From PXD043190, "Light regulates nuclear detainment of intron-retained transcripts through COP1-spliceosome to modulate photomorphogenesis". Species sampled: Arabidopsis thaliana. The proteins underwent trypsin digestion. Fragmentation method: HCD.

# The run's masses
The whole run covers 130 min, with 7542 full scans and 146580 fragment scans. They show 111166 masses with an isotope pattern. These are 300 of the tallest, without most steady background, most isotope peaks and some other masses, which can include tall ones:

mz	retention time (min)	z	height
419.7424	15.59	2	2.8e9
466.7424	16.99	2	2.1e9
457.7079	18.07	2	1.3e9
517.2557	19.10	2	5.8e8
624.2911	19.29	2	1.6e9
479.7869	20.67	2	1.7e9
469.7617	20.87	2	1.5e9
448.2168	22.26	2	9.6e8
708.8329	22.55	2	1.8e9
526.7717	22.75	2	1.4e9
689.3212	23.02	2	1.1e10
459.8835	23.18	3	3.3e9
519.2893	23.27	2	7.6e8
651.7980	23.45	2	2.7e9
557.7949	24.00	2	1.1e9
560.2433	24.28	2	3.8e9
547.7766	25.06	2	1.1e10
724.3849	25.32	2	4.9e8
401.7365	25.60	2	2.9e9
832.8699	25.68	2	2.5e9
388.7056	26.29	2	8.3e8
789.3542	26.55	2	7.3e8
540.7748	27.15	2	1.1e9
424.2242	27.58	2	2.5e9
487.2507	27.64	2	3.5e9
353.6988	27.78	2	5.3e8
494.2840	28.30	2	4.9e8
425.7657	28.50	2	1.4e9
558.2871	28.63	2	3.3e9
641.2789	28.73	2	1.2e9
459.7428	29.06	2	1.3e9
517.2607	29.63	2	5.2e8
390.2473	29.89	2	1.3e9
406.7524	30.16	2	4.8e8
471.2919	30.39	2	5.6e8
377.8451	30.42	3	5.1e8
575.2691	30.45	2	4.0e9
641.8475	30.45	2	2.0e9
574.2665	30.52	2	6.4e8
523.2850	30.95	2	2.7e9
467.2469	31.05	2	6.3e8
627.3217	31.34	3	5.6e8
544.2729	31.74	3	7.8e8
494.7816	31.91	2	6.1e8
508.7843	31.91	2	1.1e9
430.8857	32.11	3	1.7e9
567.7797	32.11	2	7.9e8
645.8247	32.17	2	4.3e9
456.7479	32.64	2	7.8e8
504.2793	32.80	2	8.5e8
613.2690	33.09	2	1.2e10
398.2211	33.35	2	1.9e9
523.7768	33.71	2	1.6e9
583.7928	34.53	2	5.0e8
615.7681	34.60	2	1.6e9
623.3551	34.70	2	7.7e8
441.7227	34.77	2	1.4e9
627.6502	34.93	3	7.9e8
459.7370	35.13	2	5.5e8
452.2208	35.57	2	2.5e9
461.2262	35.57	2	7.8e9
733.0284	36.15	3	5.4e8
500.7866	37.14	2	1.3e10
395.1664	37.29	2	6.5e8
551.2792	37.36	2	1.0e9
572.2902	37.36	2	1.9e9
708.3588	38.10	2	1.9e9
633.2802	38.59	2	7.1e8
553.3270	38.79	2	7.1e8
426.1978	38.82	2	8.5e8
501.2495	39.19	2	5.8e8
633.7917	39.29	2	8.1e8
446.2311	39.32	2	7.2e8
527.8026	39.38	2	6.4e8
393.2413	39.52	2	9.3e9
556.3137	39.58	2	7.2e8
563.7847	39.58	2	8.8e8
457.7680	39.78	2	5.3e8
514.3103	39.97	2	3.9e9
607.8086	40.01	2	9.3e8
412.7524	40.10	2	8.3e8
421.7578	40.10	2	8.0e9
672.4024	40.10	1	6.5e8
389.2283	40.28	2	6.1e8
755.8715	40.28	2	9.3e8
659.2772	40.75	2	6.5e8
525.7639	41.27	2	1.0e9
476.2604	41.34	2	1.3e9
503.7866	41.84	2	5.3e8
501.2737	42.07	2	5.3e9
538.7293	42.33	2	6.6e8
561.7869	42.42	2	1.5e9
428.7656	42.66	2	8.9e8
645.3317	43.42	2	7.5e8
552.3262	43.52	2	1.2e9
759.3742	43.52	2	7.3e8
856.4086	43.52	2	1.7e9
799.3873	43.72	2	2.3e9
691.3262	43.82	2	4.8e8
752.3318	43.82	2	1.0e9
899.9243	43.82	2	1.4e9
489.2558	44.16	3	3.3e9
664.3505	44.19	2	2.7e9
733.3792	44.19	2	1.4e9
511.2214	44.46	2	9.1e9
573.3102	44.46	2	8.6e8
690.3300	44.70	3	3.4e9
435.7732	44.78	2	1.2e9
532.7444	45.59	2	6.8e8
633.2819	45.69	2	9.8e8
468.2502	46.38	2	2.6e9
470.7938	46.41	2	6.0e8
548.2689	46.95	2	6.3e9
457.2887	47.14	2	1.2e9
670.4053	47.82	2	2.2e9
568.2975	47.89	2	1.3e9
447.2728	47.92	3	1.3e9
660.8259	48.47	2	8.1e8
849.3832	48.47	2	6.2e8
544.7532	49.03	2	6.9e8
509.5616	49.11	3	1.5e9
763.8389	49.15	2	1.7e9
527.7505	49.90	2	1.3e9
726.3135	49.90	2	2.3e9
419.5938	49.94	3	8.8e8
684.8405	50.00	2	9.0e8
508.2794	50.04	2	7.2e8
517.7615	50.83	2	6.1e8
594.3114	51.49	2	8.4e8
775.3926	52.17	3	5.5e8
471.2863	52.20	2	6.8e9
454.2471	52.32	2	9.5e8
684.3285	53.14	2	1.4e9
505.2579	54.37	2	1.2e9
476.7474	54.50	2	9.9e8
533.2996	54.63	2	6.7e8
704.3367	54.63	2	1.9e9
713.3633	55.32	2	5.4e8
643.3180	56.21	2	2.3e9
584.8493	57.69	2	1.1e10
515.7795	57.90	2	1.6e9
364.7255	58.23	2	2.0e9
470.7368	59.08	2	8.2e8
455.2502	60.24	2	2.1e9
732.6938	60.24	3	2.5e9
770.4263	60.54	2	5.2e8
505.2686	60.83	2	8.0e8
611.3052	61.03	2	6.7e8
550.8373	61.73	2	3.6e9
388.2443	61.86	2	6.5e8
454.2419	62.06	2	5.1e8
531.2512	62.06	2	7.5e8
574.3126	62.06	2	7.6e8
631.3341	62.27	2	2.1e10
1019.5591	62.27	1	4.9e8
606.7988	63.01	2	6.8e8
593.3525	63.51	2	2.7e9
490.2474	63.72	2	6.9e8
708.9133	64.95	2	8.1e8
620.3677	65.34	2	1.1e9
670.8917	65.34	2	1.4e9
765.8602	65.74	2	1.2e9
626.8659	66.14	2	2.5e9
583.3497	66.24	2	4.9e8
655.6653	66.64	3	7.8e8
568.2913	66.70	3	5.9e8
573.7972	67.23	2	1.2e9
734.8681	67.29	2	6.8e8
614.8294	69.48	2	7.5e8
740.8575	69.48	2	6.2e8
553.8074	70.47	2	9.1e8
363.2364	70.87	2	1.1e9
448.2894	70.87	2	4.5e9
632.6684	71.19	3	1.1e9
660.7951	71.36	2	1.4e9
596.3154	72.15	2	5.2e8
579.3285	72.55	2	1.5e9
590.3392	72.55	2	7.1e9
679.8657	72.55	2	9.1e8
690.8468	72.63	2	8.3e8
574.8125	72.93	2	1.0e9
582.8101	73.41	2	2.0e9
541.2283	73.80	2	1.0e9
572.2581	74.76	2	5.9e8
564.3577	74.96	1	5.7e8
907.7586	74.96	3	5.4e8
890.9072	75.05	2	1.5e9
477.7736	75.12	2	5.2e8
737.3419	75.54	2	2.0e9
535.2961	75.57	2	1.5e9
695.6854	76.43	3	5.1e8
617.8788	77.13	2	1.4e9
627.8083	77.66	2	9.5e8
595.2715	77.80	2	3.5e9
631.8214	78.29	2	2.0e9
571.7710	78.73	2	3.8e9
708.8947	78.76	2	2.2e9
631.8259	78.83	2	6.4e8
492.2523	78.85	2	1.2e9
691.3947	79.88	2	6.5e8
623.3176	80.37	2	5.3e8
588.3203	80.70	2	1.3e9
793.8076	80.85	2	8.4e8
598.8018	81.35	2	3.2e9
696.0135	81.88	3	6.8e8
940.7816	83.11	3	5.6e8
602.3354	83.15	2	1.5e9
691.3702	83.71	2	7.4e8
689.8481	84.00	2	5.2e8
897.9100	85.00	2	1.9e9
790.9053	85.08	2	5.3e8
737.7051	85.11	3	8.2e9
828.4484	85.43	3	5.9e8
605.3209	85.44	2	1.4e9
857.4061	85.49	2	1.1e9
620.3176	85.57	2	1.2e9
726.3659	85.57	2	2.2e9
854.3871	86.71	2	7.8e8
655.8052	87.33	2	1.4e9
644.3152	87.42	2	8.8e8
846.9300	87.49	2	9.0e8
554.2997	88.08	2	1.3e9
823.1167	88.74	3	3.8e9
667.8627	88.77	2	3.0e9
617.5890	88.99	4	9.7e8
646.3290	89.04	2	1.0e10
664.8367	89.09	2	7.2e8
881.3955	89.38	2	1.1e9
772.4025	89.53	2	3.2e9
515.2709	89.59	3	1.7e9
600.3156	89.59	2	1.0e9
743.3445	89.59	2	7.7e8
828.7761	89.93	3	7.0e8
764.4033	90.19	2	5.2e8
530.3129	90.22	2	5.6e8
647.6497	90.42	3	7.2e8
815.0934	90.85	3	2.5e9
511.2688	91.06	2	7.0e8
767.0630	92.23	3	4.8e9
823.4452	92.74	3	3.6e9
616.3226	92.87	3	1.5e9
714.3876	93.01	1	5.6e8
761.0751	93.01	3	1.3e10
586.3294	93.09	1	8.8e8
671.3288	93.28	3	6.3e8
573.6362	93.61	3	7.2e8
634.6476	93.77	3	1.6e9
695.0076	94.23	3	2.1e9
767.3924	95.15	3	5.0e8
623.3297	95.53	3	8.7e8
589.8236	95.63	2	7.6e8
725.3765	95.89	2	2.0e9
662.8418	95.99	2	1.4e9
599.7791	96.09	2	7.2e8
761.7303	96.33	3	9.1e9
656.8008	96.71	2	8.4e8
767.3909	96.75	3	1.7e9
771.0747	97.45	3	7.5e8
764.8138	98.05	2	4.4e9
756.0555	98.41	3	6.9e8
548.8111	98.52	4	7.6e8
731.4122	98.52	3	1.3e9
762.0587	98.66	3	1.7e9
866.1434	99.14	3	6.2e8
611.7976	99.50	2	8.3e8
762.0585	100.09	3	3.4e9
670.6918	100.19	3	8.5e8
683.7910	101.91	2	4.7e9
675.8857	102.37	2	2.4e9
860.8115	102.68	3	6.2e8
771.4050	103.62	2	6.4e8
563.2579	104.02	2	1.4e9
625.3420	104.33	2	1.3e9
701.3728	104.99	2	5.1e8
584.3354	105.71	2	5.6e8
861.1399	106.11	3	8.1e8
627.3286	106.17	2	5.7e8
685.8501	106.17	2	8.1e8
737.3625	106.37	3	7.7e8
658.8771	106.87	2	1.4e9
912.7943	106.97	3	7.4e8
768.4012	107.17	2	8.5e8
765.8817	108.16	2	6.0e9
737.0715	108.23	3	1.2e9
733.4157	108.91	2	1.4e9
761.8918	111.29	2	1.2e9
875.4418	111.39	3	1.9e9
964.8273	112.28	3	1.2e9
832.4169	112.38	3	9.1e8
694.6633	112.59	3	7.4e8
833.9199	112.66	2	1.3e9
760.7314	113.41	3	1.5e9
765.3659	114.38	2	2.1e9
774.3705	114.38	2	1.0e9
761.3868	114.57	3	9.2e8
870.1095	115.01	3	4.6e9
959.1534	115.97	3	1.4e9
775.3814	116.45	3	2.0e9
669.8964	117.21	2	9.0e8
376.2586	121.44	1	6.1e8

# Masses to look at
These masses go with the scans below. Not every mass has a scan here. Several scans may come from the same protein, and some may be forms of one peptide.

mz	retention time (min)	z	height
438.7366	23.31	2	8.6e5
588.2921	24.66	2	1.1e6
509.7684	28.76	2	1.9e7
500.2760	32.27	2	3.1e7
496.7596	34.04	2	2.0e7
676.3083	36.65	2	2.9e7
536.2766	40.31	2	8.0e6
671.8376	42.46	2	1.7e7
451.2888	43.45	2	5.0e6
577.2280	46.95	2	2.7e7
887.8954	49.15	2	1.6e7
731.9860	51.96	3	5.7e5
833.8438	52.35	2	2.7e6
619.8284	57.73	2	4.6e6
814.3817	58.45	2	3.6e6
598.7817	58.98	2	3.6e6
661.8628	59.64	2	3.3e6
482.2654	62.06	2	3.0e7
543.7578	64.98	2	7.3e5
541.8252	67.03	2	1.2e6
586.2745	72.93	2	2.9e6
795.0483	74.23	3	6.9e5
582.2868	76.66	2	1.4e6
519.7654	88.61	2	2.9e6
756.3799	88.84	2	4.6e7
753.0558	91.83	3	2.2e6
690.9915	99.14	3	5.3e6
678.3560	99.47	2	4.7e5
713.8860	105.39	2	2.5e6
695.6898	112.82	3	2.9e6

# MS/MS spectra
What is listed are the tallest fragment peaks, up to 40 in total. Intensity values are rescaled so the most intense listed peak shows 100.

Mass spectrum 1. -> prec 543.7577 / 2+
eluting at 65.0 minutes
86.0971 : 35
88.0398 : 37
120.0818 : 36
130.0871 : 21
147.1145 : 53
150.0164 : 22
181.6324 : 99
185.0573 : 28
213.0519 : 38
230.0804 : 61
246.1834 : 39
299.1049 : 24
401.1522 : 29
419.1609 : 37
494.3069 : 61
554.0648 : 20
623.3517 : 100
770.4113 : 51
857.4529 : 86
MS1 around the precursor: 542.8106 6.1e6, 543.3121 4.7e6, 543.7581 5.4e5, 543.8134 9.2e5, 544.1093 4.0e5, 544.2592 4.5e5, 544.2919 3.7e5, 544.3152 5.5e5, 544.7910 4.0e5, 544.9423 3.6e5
Putative peptide: DNSFEFTVK (99%)
Peak labels: a1 88.0398; F immonium 120.0818; y1-NH3 130.0871; y1 147.1145; b2-NH3 213.0519; b2 230.0804; y2 246.1834; b3-H2O 299.1049; y4 494.3069; y5 623.3517; y6 770.4113; y7 857.4529

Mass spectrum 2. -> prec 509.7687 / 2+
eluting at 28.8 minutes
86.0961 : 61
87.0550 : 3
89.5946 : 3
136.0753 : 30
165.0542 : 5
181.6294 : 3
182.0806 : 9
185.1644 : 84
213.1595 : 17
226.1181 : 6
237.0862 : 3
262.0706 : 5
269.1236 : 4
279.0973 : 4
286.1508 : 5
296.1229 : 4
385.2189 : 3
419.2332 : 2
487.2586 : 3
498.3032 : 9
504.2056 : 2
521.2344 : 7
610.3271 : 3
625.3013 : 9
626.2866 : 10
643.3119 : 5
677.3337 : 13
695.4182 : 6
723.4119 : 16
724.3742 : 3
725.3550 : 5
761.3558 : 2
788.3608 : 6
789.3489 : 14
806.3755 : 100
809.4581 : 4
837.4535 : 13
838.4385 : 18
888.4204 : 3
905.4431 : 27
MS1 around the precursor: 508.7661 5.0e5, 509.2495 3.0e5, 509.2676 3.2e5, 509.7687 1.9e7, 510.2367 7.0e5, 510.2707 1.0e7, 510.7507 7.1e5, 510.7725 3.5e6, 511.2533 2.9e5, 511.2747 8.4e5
Putative peptide: LVERPQNY (99%)
Peak labels: L/I immonium 86.0961; N immonium 87.0550; Y immonium 136.0753; y1 182.0806; a2 185.1644; b2 213.1595; internal PQ 226.1181; y2-NH3 279.0973; internal ER 286.1508; y2 296.1229; internal VER 385.2189; b7(2+) 419.2332; b4 498.3032; y4-NH3 504.2056; y4 521.2344; y5 677.3337; a6 695.4182; b6 723.4119; y6-H2O 788.3608; y6-NH3 789.3489; y6 806.3755; a7 809.4581; b7 837.4535; y7-NH3 888.4204; y7 905.4431

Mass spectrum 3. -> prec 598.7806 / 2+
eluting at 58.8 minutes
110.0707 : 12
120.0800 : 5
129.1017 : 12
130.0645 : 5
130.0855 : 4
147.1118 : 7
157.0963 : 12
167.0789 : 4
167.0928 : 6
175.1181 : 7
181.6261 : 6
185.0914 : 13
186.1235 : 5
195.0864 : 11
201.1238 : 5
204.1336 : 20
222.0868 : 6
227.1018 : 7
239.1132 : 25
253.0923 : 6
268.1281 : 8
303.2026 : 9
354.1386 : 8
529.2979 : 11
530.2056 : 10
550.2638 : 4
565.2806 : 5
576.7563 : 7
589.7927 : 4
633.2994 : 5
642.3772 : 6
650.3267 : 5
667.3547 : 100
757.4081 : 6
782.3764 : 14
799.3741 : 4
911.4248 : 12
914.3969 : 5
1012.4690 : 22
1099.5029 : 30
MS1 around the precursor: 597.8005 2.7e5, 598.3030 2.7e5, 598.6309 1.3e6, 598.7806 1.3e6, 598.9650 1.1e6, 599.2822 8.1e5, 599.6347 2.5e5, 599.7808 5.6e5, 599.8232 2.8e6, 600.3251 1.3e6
Putative peptide: unidentified

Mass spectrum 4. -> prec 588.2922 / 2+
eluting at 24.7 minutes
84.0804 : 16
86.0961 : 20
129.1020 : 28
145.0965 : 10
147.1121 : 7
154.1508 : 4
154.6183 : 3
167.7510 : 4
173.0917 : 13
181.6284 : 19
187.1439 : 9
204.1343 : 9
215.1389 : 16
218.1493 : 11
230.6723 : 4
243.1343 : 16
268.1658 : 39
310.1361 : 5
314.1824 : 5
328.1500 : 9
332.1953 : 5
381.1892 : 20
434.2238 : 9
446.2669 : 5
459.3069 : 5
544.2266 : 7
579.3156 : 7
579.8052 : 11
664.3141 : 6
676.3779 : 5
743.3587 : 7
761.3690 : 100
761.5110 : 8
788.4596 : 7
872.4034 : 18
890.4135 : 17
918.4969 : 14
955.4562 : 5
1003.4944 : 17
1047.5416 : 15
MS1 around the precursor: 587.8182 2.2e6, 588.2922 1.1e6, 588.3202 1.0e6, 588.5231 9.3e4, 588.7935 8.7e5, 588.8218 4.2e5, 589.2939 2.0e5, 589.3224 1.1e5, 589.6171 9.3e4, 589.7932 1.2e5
Putative peptide: ATLEPTESEAK (99%)
Peak labels: K-NH3 immonium 84.0804; L/I immonium 86.0961; y1-H2O 129.1020; a2 145.0965; y1 147.1121; b2 173.0917; internal TL-CO 187.1439; internal TL 215.1389; y2 218.1493; internal LE 243.1343; b3-H2O 268.1658; internal EPT 328.1500; y7(2+) 381.1892; y4 434.2238; internal PTESE 544.2266; y6 664.3141; y7-H2O 743.3587; y7 761.3690; y8-H2O 872.4034; y8 890.4135; y9 1003.4944

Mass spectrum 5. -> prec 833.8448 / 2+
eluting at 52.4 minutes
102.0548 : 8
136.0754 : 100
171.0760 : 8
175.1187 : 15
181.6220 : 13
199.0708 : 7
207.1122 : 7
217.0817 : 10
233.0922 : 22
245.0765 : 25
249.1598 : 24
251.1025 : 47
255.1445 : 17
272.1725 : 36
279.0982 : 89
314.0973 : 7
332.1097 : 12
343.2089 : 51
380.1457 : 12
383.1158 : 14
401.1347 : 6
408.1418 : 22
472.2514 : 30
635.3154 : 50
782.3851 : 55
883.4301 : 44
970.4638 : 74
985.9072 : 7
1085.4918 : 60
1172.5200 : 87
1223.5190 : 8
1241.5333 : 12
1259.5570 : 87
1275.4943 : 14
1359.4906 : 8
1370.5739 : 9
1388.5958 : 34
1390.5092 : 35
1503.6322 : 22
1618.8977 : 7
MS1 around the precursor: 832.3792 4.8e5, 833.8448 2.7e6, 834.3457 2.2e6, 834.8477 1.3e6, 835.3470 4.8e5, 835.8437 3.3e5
Putative peptide: YDESSDSTFYEAPR (99%)
Peak labels: E immonium 102.0548; Y immonium 136.0754; y1 175.1187; internal ES-H2O 199.0708; internal ES 217.0817; internal DE 245.0765; a2 251.1025; y2-NH3 255.1445; y2 272.1725; b2 279.0982; internal DES-H2O 314.0973; internal DES 332.1097; y3 343.2089; a3 380.1457; b3 408.1418; y4 472.2514; y5 635.3154; y6 782.3851; y7 883.4301; y8 970.4638; y9 1085.4918; y10 1172.5200; y11-H2O 1241.5333; y11 1259.5570; y12-H2O 1370.5739; y12 1388.5958; y13 1503.6322

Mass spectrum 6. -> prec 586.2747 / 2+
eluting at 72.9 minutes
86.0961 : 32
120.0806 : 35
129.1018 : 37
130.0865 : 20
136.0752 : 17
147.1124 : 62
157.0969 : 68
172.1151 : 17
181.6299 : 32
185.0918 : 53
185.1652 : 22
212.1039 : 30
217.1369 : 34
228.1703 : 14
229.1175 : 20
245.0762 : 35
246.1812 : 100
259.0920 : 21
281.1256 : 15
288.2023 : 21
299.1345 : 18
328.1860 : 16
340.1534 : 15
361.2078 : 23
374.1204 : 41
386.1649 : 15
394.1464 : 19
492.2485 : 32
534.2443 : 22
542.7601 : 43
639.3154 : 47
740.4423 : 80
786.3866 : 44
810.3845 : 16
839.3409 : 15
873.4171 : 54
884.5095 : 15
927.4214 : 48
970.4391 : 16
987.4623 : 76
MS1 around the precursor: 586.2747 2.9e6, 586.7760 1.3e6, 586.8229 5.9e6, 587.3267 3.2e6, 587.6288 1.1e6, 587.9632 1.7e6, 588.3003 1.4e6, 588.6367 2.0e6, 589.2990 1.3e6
Putative peptide: SPNSFFMDVK (99%)
Peak labels: F immonium 120.0806; y1-H2O 129.1018; y1-NH3 130.0865; y1 147.1124; a2 157.0969; b2 185.0918; internal PN 212.1039; y2-H2O 228.1703; y2 246.1812; b3-H2O 281.1256; b3 299.1345; y3 361.2078; b4 386.1649; y4 492.2485; y9-NH3(2+) 534.2443; y9(2+) 542.7601; y5 639.3154; y6 786.3866; y7 873.4171; y8-NH3 970.4391; y8 987.4623

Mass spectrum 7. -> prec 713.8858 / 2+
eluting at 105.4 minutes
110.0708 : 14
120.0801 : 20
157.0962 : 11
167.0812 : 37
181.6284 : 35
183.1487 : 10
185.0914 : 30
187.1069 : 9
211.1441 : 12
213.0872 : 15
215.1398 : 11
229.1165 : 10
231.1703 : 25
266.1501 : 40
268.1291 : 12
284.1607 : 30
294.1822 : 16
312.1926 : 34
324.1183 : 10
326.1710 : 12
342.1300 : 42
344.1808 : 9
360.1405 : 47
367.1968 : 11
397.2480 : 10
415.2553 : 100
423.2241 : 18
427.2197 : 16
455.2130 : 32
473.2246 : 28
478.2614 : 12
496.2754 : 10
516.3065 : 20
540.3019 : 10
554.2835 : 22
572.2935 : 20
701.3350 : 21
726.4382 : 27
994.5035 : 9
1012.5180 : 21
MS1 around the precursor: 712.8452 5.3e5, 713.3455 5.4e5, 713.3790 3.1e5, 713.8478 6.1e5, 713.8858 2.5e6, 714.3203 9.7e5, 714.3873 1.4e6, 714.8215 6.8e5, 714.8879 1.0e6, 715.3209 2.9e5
Putative peptide: ETEIVEPLTPSVL (99%)
Peak labels: internal PS-CO 157.0962; internal PS-H2O 167.0812; internal PL-CO 183.1487; internal PS 185.0914; internal SV 187.1069; internal PL 211.1441; b2-H2O 213.0872; internal LT 215.1398; internal VE 229.1165; y2 231.1703; internal PSV-H2O 266.1501; internal PSV 284.1607; internal PLT-H2O 294.1822; internal PLT 312.1926; internal VEP 326.1710; b3-H2O 342.1300; internal TEI 344.1808; b3 360.1405; y4-H2O 397.2480; y4 415.2553; b4-H2O 455.2130; b4 473.2246; internal PLTPS 496.2754; y5 516.3065; b5-H2O 554.2835; b5 572.2935; b6 701.3350; y7 726.4382; b9-H2O 994.5035; b9 1012.5180

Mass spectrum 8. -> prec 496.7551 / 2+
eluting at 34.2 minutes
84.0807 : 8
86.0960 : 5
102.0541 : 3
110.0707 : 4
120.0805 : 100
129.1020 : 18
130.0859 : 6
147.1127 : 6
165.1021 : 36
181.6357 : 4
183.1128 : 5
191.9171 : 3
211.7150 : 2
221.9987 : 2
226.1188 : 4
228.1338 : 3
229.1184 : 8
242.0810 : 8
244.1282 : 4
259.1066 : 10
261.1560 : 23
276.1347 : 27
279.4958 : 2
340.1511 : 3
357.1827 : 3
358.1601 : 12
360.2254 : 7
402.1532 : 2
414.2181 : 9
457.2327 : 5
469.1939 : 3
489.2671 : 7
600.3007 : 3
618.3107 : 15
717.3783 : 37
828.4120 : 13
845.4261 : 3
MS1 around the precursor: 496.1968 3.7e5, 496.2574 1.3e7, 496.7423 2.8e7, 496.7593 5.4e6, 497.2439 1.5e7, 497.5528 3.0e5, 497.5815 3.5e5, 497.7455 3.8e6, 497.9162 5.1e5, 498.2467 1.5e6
Putative peptide: FQVEEVNK (99%)
Peak labels: K-NH3 immonium 84.0807; E immonium 102.0541; F immonium 120.0805; y1-H2O 129.1020; y1-NH3 130.0859; y1 147.1127; internal QV 228.1338; internal VE 229.1184; y2-NH3 244.1282; b2-NH3 259.1066; y2 261.1560; b2 276.1347; internal VEE-H2O 340.1511; internal VEE 358.1601; y3 360.2254; y7-H2O(2+) 414.2181; internal VEEV 457.2327; y4 489.2671; y5-H2O 600.3007; y5 618.3107; y6 717.3783; y7-NH3 828.4120

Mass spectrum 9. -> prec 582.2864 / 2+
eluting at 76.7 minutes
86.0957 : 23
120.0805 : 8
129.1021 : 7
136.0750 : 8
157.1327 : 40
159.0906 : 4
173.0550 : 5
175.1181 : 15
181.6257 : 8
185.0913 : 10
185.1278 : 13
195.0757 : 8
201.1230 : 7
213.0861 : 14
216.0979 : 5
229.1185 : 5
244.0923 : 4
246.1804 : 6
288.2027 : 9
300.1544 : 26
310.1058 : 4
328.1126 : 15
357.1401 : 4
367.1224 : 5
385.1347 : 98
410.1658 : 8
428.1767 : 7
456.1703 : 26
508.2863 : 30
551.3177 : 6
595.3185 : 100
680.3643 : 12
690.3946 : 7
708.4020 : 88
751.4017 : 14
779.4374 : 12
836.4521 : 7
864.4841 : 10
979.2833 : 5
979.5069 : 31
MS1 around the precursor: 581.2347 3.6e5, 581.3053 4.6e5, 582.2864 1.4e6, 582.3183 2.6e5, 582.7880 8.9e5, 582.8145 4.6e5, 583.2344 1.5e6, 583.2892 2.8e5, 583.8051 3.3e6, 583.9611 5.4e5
Putative peptide: [Gln->pyro-Glu]-QTDGALSGYIR (99%)
Peak labels: L/I immonium 86.0957; Y immonium 136.0750; internal AL-CO 157.1327; internal DG 173.0550; y1 175.1181; a2 185.0913; internal AL 185.1278; b2-H2O 195.0757; internal LS 201.1230; b2 213.0861; internal DGA 244.0923; y2 288.2027; b3-H2O 310.1058; b3 328.1126; a4 357.1401; b4-H2O 367.1224; b4 385.1347; a5 428.1767; b5 456.1703; y4 508.2863; y5 595.3185; y6-H2O 690.3946; y6 708.4020; y7 779.4374; y8 836.4521

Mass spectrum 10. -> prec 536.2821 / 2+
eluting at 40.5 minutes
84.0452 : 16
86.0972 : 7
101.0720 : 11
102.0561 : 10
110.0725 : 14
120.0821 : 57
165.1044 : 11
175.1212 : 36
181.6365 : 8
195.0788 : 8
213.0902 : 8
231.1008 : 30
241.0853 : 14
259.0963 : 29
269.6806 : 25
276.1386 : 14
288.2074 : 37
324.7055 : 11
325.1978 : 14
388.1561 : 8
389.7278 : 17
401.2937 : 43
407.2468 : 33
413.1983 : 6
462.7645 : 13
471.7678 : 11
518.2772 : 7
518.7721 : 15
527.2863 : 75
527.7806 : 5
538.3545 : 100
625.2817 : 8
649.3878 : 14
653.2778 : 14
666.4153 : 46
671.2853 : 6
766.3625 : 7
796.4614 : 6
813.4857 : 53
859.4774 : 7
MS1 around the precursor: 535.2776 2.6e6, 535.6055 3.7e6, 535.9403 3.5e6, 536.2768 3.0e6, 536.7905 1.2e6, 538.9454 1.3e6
Putative peptide: EEFQHILR (99%)
Peak labels: E-H2O immonium 84.0452; L/I immonium 86.0972; Q immonium 101.0720; a1 102.0561; H immonium 110.0725; F immonium 120.0821; y1 175.1212; a2 231.1008; b2-H2O 241.0853; b2 259.0963; y4(2+) 269.6806; internal FQ 276.1386; y2 288.2074; y5-NH3(2+) 325.1978; b3-H2O 388.1561; y3 401.2937; y6(2+) 407.2468; internal FQH 413.1983; y7-H2O(2+) 462.7645; y7(2+) 471.7678; p-H2O(2+) 527.2863; p-NH3(2+) 527.7806; y4 538.3545; y5-NH3 649.3878; b5-H2O 653.2778; y5 666.4153; b5 671.2853; b6-H2O 766.3625; y6-NH3 796.4614; y6 813.4857

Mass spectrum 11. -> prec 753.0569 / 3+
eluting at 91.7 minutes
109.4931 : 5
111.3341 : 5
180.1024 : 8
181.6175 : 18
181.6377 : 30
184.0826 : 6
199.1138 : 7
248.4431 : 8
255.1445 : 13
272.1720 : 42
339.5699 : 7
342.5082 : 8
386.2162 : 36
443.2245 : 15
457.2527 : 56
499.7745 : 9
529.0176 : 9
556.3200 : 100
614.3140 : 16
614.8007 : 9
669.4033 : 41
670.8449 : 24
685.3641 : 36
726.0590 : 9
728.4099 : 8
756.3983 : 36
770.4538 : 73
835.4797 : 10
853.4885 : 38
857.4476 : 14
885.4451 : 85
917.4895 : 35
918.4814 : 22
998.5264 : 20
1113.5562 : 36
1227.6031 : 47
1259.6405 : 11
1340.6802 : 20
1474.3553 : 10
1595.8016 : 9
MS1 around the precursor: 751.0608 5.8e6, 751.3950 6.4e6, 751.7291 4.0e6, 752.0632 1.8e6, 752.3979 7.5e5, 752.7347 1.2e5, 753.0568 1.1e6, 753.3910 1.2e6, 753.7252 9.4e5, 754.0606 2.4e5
Putative peptide: RAGELSAAEIDNLM[Oxidation]TIVANPR (99%)
Peak labels: y2-NH3 255.1445; y2 272.1720; y3 386.2162; b9(2+) 443.2245; y4 457.2527; y5 556.3200; y6 669.4033; b13(2+) 670.8449; b7 685.3641; a8 728.4099; b8 756.3983; y7 770.4538; y8-CH4SO 853.4885; a9 857.4476; b9 885.4451; y8 917.4895; b10 998.5264; b11 1113.5562; b12 1227.6031; y11 1259.6405; b13 1340.6802

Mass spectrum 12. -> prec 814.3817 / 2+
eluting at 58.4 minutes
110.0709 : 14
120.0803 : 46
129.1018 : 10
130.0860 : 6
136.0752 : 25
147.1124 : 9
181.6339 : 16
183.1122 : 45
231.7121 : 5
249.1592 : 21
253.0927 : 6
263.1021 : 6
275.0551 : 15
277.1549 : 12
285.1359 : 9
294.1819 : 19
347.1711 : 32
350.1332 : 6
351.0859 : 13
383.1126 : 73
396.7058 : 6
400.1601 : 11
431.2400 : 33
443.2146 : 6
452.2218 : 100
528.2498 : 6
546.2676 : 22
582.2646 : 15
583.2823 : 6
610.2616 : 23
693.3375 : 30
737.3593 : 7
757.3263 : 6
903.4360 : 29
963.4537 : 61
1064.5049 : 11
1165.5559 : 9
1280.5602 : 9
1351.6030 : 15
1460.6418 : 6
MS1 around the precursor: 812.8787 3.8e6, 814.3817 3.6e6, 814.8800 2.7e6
Putative peptide: LYADTTPETAENFR (90%)
Peak labels: F immonium 120.0803; Y immonium 136.0752; a2 249.1592; b2 277.1549; internal YAD 350.1332; y10(2+) 583.2823; y6 737.3593; y8 963.4537; y9 1064.5049; y10 1165.5559; y11 1280.5602; y12 1351.6030

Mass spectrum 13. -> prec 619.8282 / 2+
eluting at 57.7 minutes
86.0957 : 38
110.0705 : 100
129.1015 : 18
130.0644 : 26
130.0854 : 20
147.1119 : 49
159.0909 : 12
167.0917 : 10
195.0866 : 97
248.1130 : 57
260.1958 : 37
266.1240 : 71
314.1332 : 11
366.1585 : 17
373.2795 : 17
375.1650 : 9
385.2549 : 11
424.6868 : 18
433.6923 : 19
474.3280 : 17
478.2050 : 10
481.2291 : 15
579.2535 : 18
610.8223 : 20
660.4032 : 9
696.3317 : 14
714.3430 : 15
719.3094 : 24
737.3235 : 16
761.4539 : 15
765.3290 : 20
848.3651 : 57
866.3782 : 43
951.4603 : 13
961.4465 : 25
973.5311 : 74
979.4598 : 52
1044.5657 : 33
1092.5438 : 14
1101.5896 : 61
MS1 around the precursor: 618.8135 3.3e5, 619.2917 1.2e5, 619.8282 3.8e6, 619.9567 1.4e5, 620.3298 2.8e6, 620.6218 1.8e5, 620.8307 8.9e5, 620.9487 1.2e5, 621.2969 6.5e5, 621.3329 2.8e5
Putative peptide: HGAPDTWTLIK (99%)
Peak labels: L/I immonium 86.0957; H immonium 110.0705; y1-H2O 129.1015; y1-NH3 130.0854; y1 147.1119; W immonium 159.0909; a2 167.0917; b2 195.0866; b3-H2O 248.1130; y2 260.1958; b3 266.1240; internal PDT 314.1332; y3 373.2795; b8-H2O(2+) 424.6868; b8(2+) 433.6923; y4 474.3280; b5 478.2050; b9-H2O(2+) 481.2291; b6 579.2535; p-H2O(2+) 610.8223; y5 660.4032; internal PDTWTL 714.3430; y6 761.4539; b7 765.3290; b8-H2O 848.3651; b8 866.3782; a9 951.4603; b9-H2O 961.4465; y8 973.5311; b9 979.4598; y9 1044.5657; b10 1092.5438; y10 1101.5896

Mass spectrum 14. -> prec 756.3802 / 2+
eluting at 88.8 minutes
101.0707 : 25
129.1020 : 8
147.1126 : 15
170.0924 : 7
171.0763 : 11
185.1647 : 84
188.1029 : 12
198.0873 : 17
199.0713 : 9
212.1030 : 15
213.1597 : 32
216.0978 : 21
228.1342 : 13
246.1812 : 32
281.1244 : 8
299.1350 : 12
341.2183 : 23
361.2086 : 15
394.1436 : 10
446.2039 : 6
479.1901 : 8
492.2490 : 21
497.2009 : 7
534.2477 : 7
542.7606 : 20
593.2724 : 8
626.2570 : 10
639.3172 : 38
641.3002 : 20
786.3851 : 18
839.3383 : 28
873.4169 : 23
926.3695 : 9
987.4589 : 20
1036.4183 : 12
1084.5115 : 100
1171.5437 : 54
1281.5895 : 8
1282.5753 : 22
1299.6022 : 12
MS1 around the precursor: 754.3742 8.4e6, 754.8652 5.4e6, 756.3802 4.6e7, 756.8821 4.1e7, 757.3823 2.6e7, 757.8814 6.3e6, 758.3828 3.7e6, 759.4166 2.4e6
Relative to scan 6, the neutral mass is about 340.21 Da heavier. Recurring here: scan 6's y2, y3, y4, y5, y6, y7, y8 and y9(2+).
Putative peptide: LVQSPNSFFMDVK (99%)
Peak labels: Q immonium 101.0707; y1-H2O 129.1020; y1 147.1126; a2 185.1647; internal QS-CO 188.1029; internal QS-H2O 198.0873; internal PN 212.1030; b2 213.1597; internal QS 216.0978; internal VQ 228.1342; y2 246.1812; internal SPN-H2O 281.1244; internal SPN 299.1350; b3 341.2183; y3 361.2086; internal FMD 394.1436; internal PNSF 446.2039; y4 492.2490; y9-NH3(2+) 534.2477; y9(2+) 542.7606; internal PNSFF 593.2724; y5 639.3172; y11-H2O(2+) 641.3002; y6 786.3851; y7 873.4169; y8 987.4589; y9 1084.5115; y10 1171.5437; y11-H2O 1281.5895; y11-NH3 1282.5753; y11 1299.6022

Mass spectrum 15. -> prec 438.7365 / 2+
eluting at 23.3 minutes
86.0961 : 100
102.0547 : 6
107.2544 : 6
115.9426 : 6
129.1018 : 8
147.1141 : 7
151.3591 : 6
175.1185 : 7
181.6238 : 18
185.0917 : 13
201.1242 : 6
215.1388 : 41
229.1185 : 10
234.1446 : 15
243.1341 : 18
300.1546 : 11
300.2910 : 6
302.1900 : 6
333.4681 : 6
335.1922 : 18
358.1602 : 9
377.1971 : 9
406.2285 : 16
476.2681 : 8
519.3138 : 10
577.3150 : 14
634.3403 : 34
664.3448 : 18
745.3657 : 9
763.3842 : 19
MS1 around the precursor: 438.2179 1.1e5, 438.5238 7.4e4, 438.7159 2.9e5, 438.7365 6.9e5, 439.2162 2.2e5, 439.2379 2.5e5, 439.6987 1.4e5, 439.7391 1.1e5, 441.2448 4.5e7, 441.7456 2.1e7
Putative peptide: LEDLATSK (99%)
Peak labels: L/I immonium 86.0961; E immonium 102.0547; y1-H2O 129.1018; y1 147.1141; internal DL-CO 201.1242; a2 215.1388; internal DL 229.1185; y2 234.1446; b2 243.1341; internal DLA 300.1546; y3 335.1922; b3 358.1602; y4 406.2285; y5 519.3138; y6 634.3403; y7-H2O 745.3657; y7 763.3842

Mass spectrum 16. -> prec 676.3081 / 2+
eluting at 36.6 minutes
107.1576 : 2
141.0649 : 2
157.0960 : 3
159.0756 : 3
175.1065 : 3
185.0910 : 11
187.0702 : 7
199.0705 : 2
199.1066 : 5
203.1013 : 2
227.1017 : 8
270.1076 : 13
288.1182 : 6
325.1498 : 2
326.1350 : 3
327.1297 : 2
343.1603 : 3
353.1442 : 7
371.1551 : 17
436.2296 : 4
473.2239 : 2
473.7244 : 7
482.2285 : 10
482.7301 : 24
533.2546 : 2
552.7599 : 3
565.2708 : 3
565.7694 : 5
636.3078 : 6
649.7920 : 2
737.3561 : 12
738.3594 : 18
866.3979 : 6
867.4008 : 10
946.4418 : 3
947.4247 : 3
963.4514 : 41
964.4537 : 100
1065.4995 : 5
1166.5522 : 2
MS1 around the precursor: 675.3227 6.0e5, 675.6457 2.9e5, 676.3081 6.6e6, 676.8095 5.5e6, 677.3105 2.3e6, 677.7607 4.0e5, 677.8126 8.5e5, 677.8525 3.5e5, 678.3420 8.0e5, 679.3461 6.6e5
Putative peptide: ADTTPETAENFR (99%)
Peak labels: a2 159.0756; b2 187.0702; b3-H2O 270.1076; b3 288.1182; b4-H2O 371.1551; y3 436.2296; y8-H2O(2+) 473.2239; y8(2+) 482.2285; y4 565.2708; y5 636.3078; y6 737.3561; y7 866.3979; y8 963.4514

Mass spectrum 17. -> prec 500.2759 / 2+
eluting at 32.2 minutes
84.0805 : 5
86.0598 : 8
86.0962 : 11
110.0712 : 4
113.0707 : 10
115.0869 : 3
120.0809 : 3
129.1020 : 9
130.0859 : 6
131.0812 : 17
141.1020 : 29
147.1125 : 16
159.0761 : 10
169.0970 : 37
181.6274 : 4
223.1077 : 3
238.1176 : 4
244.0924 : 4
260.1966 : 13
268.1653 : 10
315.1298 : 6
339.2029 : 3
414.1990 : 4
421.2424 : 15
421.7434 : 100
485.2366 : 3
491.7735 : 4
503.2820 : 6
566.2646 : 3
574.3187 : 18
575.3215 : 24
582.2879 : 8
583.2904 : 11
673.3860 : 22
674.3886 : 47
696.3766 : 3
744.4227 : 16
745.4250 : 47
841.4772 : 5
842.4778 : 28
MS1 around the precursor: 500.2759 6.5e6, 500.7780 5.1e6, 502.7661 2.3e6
Putative peptide: GTPAVANEIK (99%)
Peak labels: K-NH3 immonium 84.0805; L/I immonium 86.0962; y1-H2O 129.1020; y1-NH3 130.0859; a2 131.0812; y1 147.1125; b2 159.0761; b3-H2O 238.1176; y2 260.1966; internal PAV 268.1653; internal ANE 315.1298; internal PAVA 339.2029; internal VANE 414.1990; y8(2+) 421.2424; y4 503.2820; y5 574.3187; internal PAVANE 582.2879; y6 673.3860; y7 744.4227; y8 841.4772

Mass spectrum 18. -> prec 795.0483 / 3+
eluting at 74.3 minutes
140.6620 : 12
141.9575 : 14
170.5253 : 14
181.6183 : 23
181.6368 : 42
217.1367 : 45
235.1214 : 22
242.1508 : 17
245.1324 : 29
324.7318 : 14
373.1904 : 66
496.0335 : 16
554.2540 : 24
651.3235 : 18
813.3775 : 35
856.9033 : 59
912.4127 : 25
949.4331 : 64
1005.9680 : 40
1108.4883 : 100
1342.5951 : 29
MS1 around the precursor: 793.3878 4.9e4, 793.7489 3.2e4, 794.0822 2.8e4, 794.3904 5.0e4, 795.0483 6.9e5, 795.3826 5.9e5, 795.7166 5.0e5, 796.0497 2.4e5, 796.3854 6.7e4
Putative peptide: MLQLGQSPVSPHPIDNDSYER (90%)
Peak labels: a2 217.1367; internal LQ 242.1508; b2 245.1324; b3 373.1904; y4 554.2540; y14(2+) 813.3775; y15(2+) 856.9033; y16-NH3(2+) 912.4127; y17(2+) 949.4331; y18(2+) 1005.9680; y9 1108.4883; y11 1342.5951

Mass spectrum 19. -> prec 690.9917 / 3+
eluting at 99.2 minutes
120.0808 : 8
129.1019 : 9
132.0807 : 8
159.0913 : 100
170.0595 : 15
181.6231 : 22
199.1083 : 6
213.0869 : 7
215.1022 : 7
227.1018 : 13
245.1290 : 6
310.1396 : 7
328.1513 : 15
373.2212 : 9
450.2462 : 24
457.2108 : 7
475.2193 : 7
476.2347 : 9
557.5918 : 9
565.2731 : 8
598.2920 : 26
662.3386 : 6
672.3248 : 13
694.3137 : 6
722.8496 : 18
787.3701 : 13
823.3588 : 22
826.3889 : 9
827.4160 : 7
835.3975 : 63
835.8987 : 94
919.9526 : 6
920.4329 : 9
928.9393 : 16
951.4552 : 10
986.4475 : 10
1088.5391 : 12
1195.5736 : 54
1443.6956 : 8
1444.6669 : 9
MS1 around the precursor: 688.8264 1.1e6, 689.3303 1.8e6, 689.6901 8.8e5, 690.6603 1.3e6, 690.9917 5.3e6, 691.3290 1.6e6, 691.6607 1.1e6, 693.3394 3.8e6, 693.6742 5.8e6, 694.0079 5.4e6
Putative peptide: VDWPETFPFKEEDFQR picked at isotope +1 (99%)
Peak labels: F immonium 120.0808; W immonium 159.0913; internal PE-CO 199.1083; b2 215.1022; internal PE 227.1018; internal FP 245.1290; internal PET-H2O 310.1396; internal PET 328.1513; internal PFK 373.2212; y3 450.2462; internal PETF 475.2193; y7(2+) 476.2347; y4 565.2731; y9(2+) 598.2920; y5 694.3137; y6 823.3588; y13-H2O(2+) 826.3889; y13(2+) 835.3975; y13(2+) isotope 835.8987; y7 951.4552; y9 1195.5736; y11 1443.6956

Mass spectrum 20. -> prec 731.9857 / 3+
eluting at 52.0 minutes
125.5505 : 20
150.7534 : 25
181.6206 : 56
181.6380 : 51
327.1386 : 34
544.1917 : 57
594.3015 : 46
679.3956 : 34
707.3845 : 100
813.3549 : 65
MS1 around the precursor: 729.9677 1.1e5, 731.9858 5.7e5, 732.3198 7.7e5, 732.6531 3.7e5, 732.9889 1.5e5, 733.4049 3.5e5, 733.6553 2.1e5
Putative peptide: AHGTAVGLPSEDDMGNSEVGHN (60%); or another sequence or form (40%)
Peak labels: y3 327.1386; internal PSEDD 544.1917; b7 594.3015; b8 707.3845; y8 813.3549

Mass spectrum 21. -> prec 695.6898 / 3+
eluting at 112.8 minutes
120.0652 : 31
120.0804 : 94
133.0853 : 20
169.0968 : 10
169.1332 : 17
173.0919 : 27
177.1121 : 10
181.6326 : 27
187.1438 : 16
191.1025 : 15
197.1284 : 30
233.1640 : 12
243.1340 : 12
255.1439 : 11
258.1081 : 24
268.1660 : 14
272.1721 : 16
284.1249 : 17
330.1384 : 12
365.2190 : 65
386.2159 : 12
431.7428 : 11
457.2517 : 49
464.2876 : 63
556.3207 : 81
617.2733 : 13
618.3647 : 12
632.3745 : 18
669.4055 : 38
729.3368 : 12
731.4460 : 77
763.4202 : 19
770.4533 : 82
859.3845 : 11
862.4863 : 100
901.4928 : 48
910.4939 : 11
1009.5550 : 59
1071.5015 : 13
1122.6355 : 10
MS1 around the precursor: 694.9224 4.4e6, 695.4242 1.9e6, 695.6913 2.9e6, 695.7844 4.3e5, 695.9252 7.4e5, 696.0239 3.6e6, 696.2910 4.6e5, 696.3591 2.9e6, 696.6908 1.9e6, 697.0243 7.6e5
Relative to scan 11, this peptide measures about 172.10 Da lighter. Recurring here: scan 11's y2, y3, y4, y5, y6 and y7.
Putative peptide: AGELSAAEIDNLMTIVANPR (99%)
Peak labels: y2-NH3 255.1439; b3 258.1081; y2 272.1721; y3 386.2159; y4 457.2517; y5 556.3207; y6 669.4055; b8 729.3368; y7 770.4533; y8 901.4928; b11 1071.5015

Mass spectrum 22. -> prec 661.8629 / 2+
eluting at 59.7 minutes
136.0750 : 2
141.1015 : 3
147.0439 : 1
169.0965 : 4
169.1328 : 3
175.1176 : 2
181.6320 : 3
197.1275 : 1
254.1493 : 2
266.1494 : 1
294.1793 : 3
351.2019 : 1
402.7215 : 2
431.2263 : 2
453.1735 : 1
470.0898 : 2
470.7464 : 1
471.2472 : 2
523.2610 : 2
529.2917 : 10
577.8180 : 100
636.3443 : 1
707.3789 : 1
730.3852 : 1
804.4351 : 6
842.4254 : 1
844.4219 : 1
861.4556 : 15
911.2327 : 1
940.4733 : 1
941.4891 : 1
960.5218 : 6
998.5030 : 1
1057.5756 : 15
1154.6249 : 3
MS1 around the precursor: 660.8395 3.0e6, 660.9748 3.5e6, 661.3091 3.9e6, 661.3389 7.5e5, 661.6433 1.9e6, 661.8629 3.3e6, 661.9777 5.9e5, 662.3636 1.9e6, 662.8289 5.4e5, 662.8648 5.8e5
Putative peptide: PAPPVGPALGQYR (99%)
Peak labels: Y immonium 136.0750; a2 141.1015; b2 169.0965; internal PV-CO 169.1328; y1 175.1176; internal PV 197.1275; internal PVG 254.1493; b3 266.1494; internal PPV 294.1793; internal PPVG 351.2019; y7(2+) 402.7215; y8(2+) 431.2263; y4 523.2610; y10(2+) 529.2917; y11(2+) 577.8180; y5 636.3443; y6 707.3789; y7 804.4351; y8-NH3 844.4219; y8 861.4556; y9 960.5218; y10 1057.5756; y11 1154.6249

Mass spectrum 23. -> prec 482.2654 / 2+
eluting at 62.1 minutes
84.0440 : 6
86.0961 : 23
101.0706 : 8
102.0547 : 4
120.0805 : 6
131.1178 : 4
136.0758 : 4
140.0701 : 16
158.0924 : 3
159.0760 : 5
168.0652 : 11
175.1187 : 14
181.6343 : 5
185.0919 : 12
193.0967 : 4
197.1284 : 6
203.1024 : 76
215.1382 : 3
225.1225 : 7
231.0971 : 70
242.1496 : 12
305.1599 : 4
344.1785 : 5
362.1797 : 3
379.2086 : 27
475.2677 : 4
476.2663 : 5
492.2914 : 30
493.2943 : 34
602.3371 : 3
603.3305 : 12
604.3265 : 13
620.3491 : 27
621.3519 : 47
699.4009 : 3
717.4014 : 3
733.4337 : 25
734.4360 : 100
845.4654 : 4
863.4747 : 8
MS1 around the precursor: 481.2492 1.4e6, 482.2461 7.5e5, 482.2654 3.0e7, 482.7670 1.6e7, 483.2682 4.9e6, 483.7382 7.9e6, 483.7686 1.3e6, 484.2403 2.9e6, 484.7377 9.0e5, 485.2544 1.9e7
Putative peptide: TELQLGFR (99%)
Peak labels: E-H2O immonium 84.0440; L/I immonium 86.0961; Q immonium 101.0706; E immonium 102.0547; F immonium 120.0805; y1-NH3 158.0924; y1 175.1187; a2 203.1024; b2 231.0971; internal LQ 242.1496; y2-NH3 305.1599; b3 344.1785; y3-NH3 362.1797; y3 379.2086; y4-NH3 475.2677; y4 492.2914; y5 620.3491; y6 733.4337

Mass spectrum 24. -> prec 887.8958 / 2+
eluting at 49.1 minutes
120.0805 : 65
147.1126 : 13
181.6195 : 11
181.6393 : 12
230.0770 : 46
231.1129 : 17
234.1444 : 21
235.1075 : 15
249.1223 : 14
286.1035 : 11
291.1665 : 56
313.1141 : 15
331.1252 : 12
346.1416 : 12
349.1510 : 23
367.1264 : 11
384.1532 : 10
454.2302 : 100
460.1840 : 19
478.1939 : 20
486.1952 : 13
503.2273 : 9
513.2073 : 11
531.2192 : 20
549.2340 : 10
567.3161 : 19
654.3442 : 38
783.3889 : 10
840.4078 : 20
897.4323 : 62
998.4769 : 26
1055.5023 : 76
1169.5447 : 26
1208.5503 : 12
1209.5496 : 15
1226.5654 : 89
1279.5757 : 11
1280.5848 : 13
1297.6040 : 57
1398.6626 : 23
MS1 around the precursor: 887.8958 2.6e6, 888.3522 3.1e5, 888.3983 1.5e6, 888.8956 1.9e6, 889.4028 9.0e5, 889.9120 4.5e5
Putative peptide: GGDFTAGNGTGGESIYGSK (99%)
Peak labels: F immonium 120.0805; y1 147.1126; b3 230.0770; internal FT-H2O 231.1129; y2 234.1444; internal FT 249.1223; y3 291.1665; internal GGES 331.1252; y4 454.2302; b5-H2O 460.1840; b5 478.1939; b6-H2O 531.2192; b6 549.2340; y5 567.3161; y6 654.3442; y7 783.3889; y8 840.4078; y9 897.4323; y10 998.4769; y11 1055.5023; y12 1169.5447; y13-H2O 1208.5503; y13-NH3 1209.5496; y13 1226.5654; y14-NH3 1280.5848; y14 1297.6040; y15 1398.6626

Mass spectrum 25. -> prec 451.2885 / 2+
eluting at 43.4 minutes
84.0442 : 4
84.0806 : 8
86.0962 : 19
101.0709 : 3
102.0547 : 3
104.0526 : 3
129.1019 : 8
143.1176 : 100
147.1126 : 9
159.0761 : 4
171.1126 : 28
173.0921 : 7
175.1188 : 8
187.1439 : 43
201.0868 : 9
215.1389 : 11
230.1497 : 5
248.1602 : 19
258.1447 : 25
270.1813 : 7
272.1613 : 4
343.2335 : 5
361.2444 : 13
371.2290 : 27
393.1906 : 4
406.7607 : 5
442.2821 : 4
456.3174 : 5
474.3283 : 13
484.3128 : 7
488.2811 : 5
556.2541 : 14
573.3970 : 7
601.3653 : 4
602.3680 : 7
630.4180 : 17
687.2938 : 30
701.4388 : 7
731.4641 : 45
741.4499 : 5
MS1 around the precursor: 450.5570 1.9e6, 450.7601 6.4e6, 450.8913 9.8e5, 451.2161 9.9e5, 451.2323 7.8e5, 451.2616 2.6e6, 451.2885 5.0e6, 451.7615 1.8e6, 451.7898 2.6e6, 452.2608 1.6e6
Putative peptide: AVTGVLITK (99%)
Peak labels: K-NH3 immonium 84.0806; L/I immonium 86.0962; y1-H2O 129.1019; a2 143.1176; y1 147.1126; internal TG 159.0761; b2 171.1126; internal IT-CO 187.1439; internal IT 215.1389; y2-H2O 230.1497; y2 248.1602; internal VTG 258.1447; internal GVL 270.1813; b3 272.1613; y3-H2O 343.2335; y3 361.2444; internal TGVL 371.2290; y8-H2O(2+) 406.7607; p-H2O(2+) 442.2821; y4-H2O 456.3174; y4 474.3283; y5 573.3970; y6 630.4180; y7 731.4641

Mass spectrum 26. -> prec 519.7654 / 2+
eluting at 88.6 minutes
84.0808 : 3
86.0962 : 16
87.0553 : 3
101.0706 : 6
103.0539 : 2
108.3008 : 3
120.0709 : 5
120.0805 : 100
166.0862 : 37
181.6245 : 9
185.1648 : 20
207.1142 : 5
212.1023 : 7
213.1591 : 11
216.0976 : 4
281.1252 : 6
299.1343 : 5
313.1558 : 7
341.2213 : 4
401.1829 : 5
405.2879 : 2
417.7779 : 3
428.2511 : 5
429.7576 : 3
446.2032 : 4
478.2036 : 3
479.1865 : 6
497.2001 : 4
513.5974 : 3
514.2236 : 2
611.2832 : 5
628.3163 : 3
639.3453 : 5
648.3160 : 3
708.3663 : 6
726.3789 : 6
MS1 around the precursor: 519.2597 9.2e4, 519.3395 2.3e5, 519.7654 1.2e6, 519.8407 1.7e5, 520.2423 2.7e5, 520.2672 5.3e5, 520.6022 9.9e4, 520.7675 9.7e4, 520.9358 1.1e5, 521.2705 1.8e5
Compared with scan 14, this peptide measures about 473.23 Da lighter. Recurring here: that scan's b2 and b3. Moved by the same mass: scan 14's y5 to 166.0862 (y1 here), y6 to 313.1558 (y2 here), y8 to 514.2236 (y4 here), y9 to 611.2832 (y5 here).
Putative peptide: LVQSPNSFF (99%)
Peak labels: L/I immonium 86.0962; N immonium 87.0553; Q immonium 101.0706; F immonium 120.0805; y1 166.0862; a2 185.1648; internal PN 212.1023; b2 213.1591; internal QS 216.0976; internal SPN-H2O 281.1252; internal SPN 299.1343; y2 313.1558; b3 341.2213; b4 428.2511; internal PNSF 446.2032; y4-NH3 497.2001; y4 514.2236; y5 611.2832; b6 639.3453; b7-H2O 708.3663; b7 726.3789

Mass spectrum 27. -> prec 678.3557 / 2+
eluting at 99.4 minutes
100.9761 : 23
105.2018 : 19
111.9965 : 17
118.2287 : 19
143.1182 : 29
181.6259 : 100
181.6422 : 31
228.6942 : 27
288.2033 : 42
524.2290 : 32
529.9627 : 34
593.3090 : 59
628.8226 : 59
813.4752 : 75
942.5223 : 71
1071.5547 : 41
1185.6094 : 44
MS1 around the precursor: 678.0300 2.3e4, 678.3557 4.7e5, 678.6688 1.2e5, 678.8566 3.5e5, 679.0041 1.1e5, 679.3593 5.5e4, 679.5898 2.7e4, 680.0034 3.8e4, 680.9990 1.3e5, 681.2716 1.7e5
Putative peptide: VANEEFQHILR (99%)
Peak labels: a2 143.1182; y2 288.2033; y9(2+) 593.3090; y10(2+) 628.8226; y6 813.4752; y7 942.5223; y8 1071.5547; y9 1185.6094

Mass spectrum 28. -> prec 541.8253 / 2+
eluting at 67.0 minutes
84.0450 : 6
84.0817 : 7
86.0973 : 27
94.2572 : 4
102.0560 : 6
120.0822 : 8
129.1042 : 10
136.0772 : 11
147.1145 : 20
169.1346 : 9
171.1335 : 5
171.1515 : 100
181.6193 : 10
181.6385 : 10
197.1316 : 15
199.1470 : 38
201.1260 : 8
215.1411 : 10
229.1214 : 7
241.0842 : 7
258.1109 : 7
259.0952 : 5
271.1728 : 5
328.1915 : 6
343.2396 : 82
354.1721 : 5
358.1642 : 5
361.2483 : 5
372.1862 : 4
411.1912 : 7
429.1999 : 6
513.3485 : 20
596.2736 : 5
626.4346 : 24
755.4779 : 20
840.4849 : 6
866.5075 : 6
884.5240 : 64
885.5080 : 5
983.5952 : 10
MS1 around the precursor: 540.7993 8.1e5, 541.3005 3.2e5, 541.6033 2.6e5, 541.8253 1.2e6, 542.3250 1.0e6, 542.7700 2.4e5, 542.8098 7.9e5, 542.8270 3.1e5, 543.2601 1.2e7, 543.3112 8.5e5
Putative peptide: VVEELGIPVK (99%)
Peak labels: E-H2O immonium 84.0450; K-NH3 immonium 84.0817; L/I immonium 86.0973; E immonium 102.0560; y1-H2O 129.1042; y1 147.1145; internal PV-CO 169.1346; a2 171.1515; internal PV 197.1316; b2 199.1470; internal VE-CO 201.1260; internal VE 229.1214; internal EE-H2O 241.0842; internal EE 259.0952; b3 328.1915; y3 343.2396; internal VEE 358.1642; y5 513.3485; y6 626.4346; y7 755.4779; y8-H2O 866.5075; y8 884.5240; y9 983.5952

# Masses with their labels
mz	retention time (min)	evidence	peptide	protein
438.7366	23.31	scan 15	LEDLATSK	B'ZETA
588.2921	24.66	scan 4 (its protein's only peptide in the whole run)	ATLEPTESEAK	PRMT3 (rests on one peptide)
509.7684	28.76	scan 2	LVERPQNY	At4g31480 (or a close relative)
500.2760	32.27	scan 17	GTPAVANEIK	At4g31480 (or a close relative)
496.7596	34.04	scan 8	FQVEEVNK	B'ZETA
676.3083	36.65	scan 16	ADTTPETAENFR	CYP19-1
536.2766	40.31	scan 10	EEFQHILR	RPS18A
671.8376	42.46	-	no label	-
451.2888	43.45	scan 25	AVTGVLITK	ATP6
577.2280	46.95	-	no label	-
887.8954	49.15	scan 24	GGDFTAGNGTGGESIYGSK	CYP19-1 (or a close relative)
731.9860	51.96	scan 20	AHGTAVGLPSEDDMGNSEVGHN (uncertain)	PGM1 (or a close relative), if the peptide is right
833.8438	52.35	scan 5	YDESSDSTFYEAPR	Methyltransferase type 11 domain-containing protein (A0A178UTX2)
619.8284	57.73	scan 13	HGAPDTWTLIK	PGM1
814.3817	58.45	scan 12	LYADTTPETAENFR	CYP19-1
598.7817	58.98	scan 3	no label	-
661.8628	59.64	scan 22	PAPPVGPALGQYR	Large ribosomal subunit protein uL11m (A0A384KJP0)
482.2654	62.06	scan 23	TELQLGFR	CPFTSY
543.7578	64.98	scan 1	DNSFEFTVK	Large ribosomal subunit protein uL11m (A0A384KJP0)
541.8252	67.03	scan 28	VVEELGIPVK	CPFTSY
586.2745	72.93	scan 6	SPNSFFMDVK	RPS27A (or a close relative)
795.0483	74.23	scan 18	MLQLGQSPVSPHPIDNDSYER	At4g31480
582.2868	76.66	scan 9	[Gln->pyro-Glu]-QTDGALSGYIR	At4g31480
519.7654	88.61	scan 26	LVQSPNSFF	RPS27A (or a close relative)
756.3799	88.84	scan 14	LVQSPNSFFMDVK	RPS27A (or a close relative)
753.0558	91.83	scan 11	RAGELSAAEIDNLM[Oxidation]TIVANPR	RPS18A
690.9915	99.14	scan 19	VDWPETFPFKEEDFQR picked at isotope +1	Methyltransferase type 11 domain-containing protein (A0A178UTX2)
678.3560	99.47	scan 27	VANEEFQHILR	RPS18A
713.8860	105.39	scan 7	ETEIVEPLTPSVL	At4g31480 (or a close relative)
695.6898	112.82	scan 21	AGELSAAEIDNLMTIVANPR	RPS18A

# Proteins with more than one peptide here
- Scans 1 and 22: 2 peptides of Large ribosomal subunit protein uL11m (AXX17_At4g40520, A0A384KJP0). These scans cover residues 28-40 and 72-80 of its 155 residues.
- Scans 2, 7, 9, 17 and 18: 5 peptides of Coatomer subunit beta-1 (At4g31480, Q9SV21). These scans cover residues 14-23, 125-137, 596-616, 769-776 and 914-924 of its 948 residues. 3 of the peptides could also come from a close relative.
- Scans 5 and 19: 2 peptides of Methyltransferase type 11 domain-containing protein (At4g29590, A0A178UTX2). These scans cover residues 100-129 of its 317 residues.
- Scans 6, 14 and 26: 3 peptides of Small ribosomal subunit protein eS27z (RPS27A, O64650). These scans cover residues 26-38 of its 84 residues. Each could also come from a close relative.
- Scans 8 and 15: 2 peptides of Serine/threonine protein phosphatase 2A 59 kDa regulatory subunit B' zeta isoform (B'ZETA, Q9LVE2). These scans cover residues 489-496 and 510-517 of its 546 residues.
- Scans 10, 11, 21 and 27: 4 peptides of Small ribosomal subunit protein uS13z/uS13y/uS13x (RPS18A, P34788). These scans cover residues 4-14 and 55-75 of its 152 residues.
- Scans 12, 16 and 24: 3 peptides of Peptidyl-prolyl cis-trans isomerase CYP19-1 (CYP19-1, Q38900). These scans cover residues 25-38 and 72-90 of its 173 residues. 1 of the peptides could also come from a close relative.
- Scans 23 and 28: 2 peptides of Cell division protein FtsY homolog, chloroplastic (CPFTSY, O80842). These scans cover residues 155-162 and 332-341 of its 366 residues.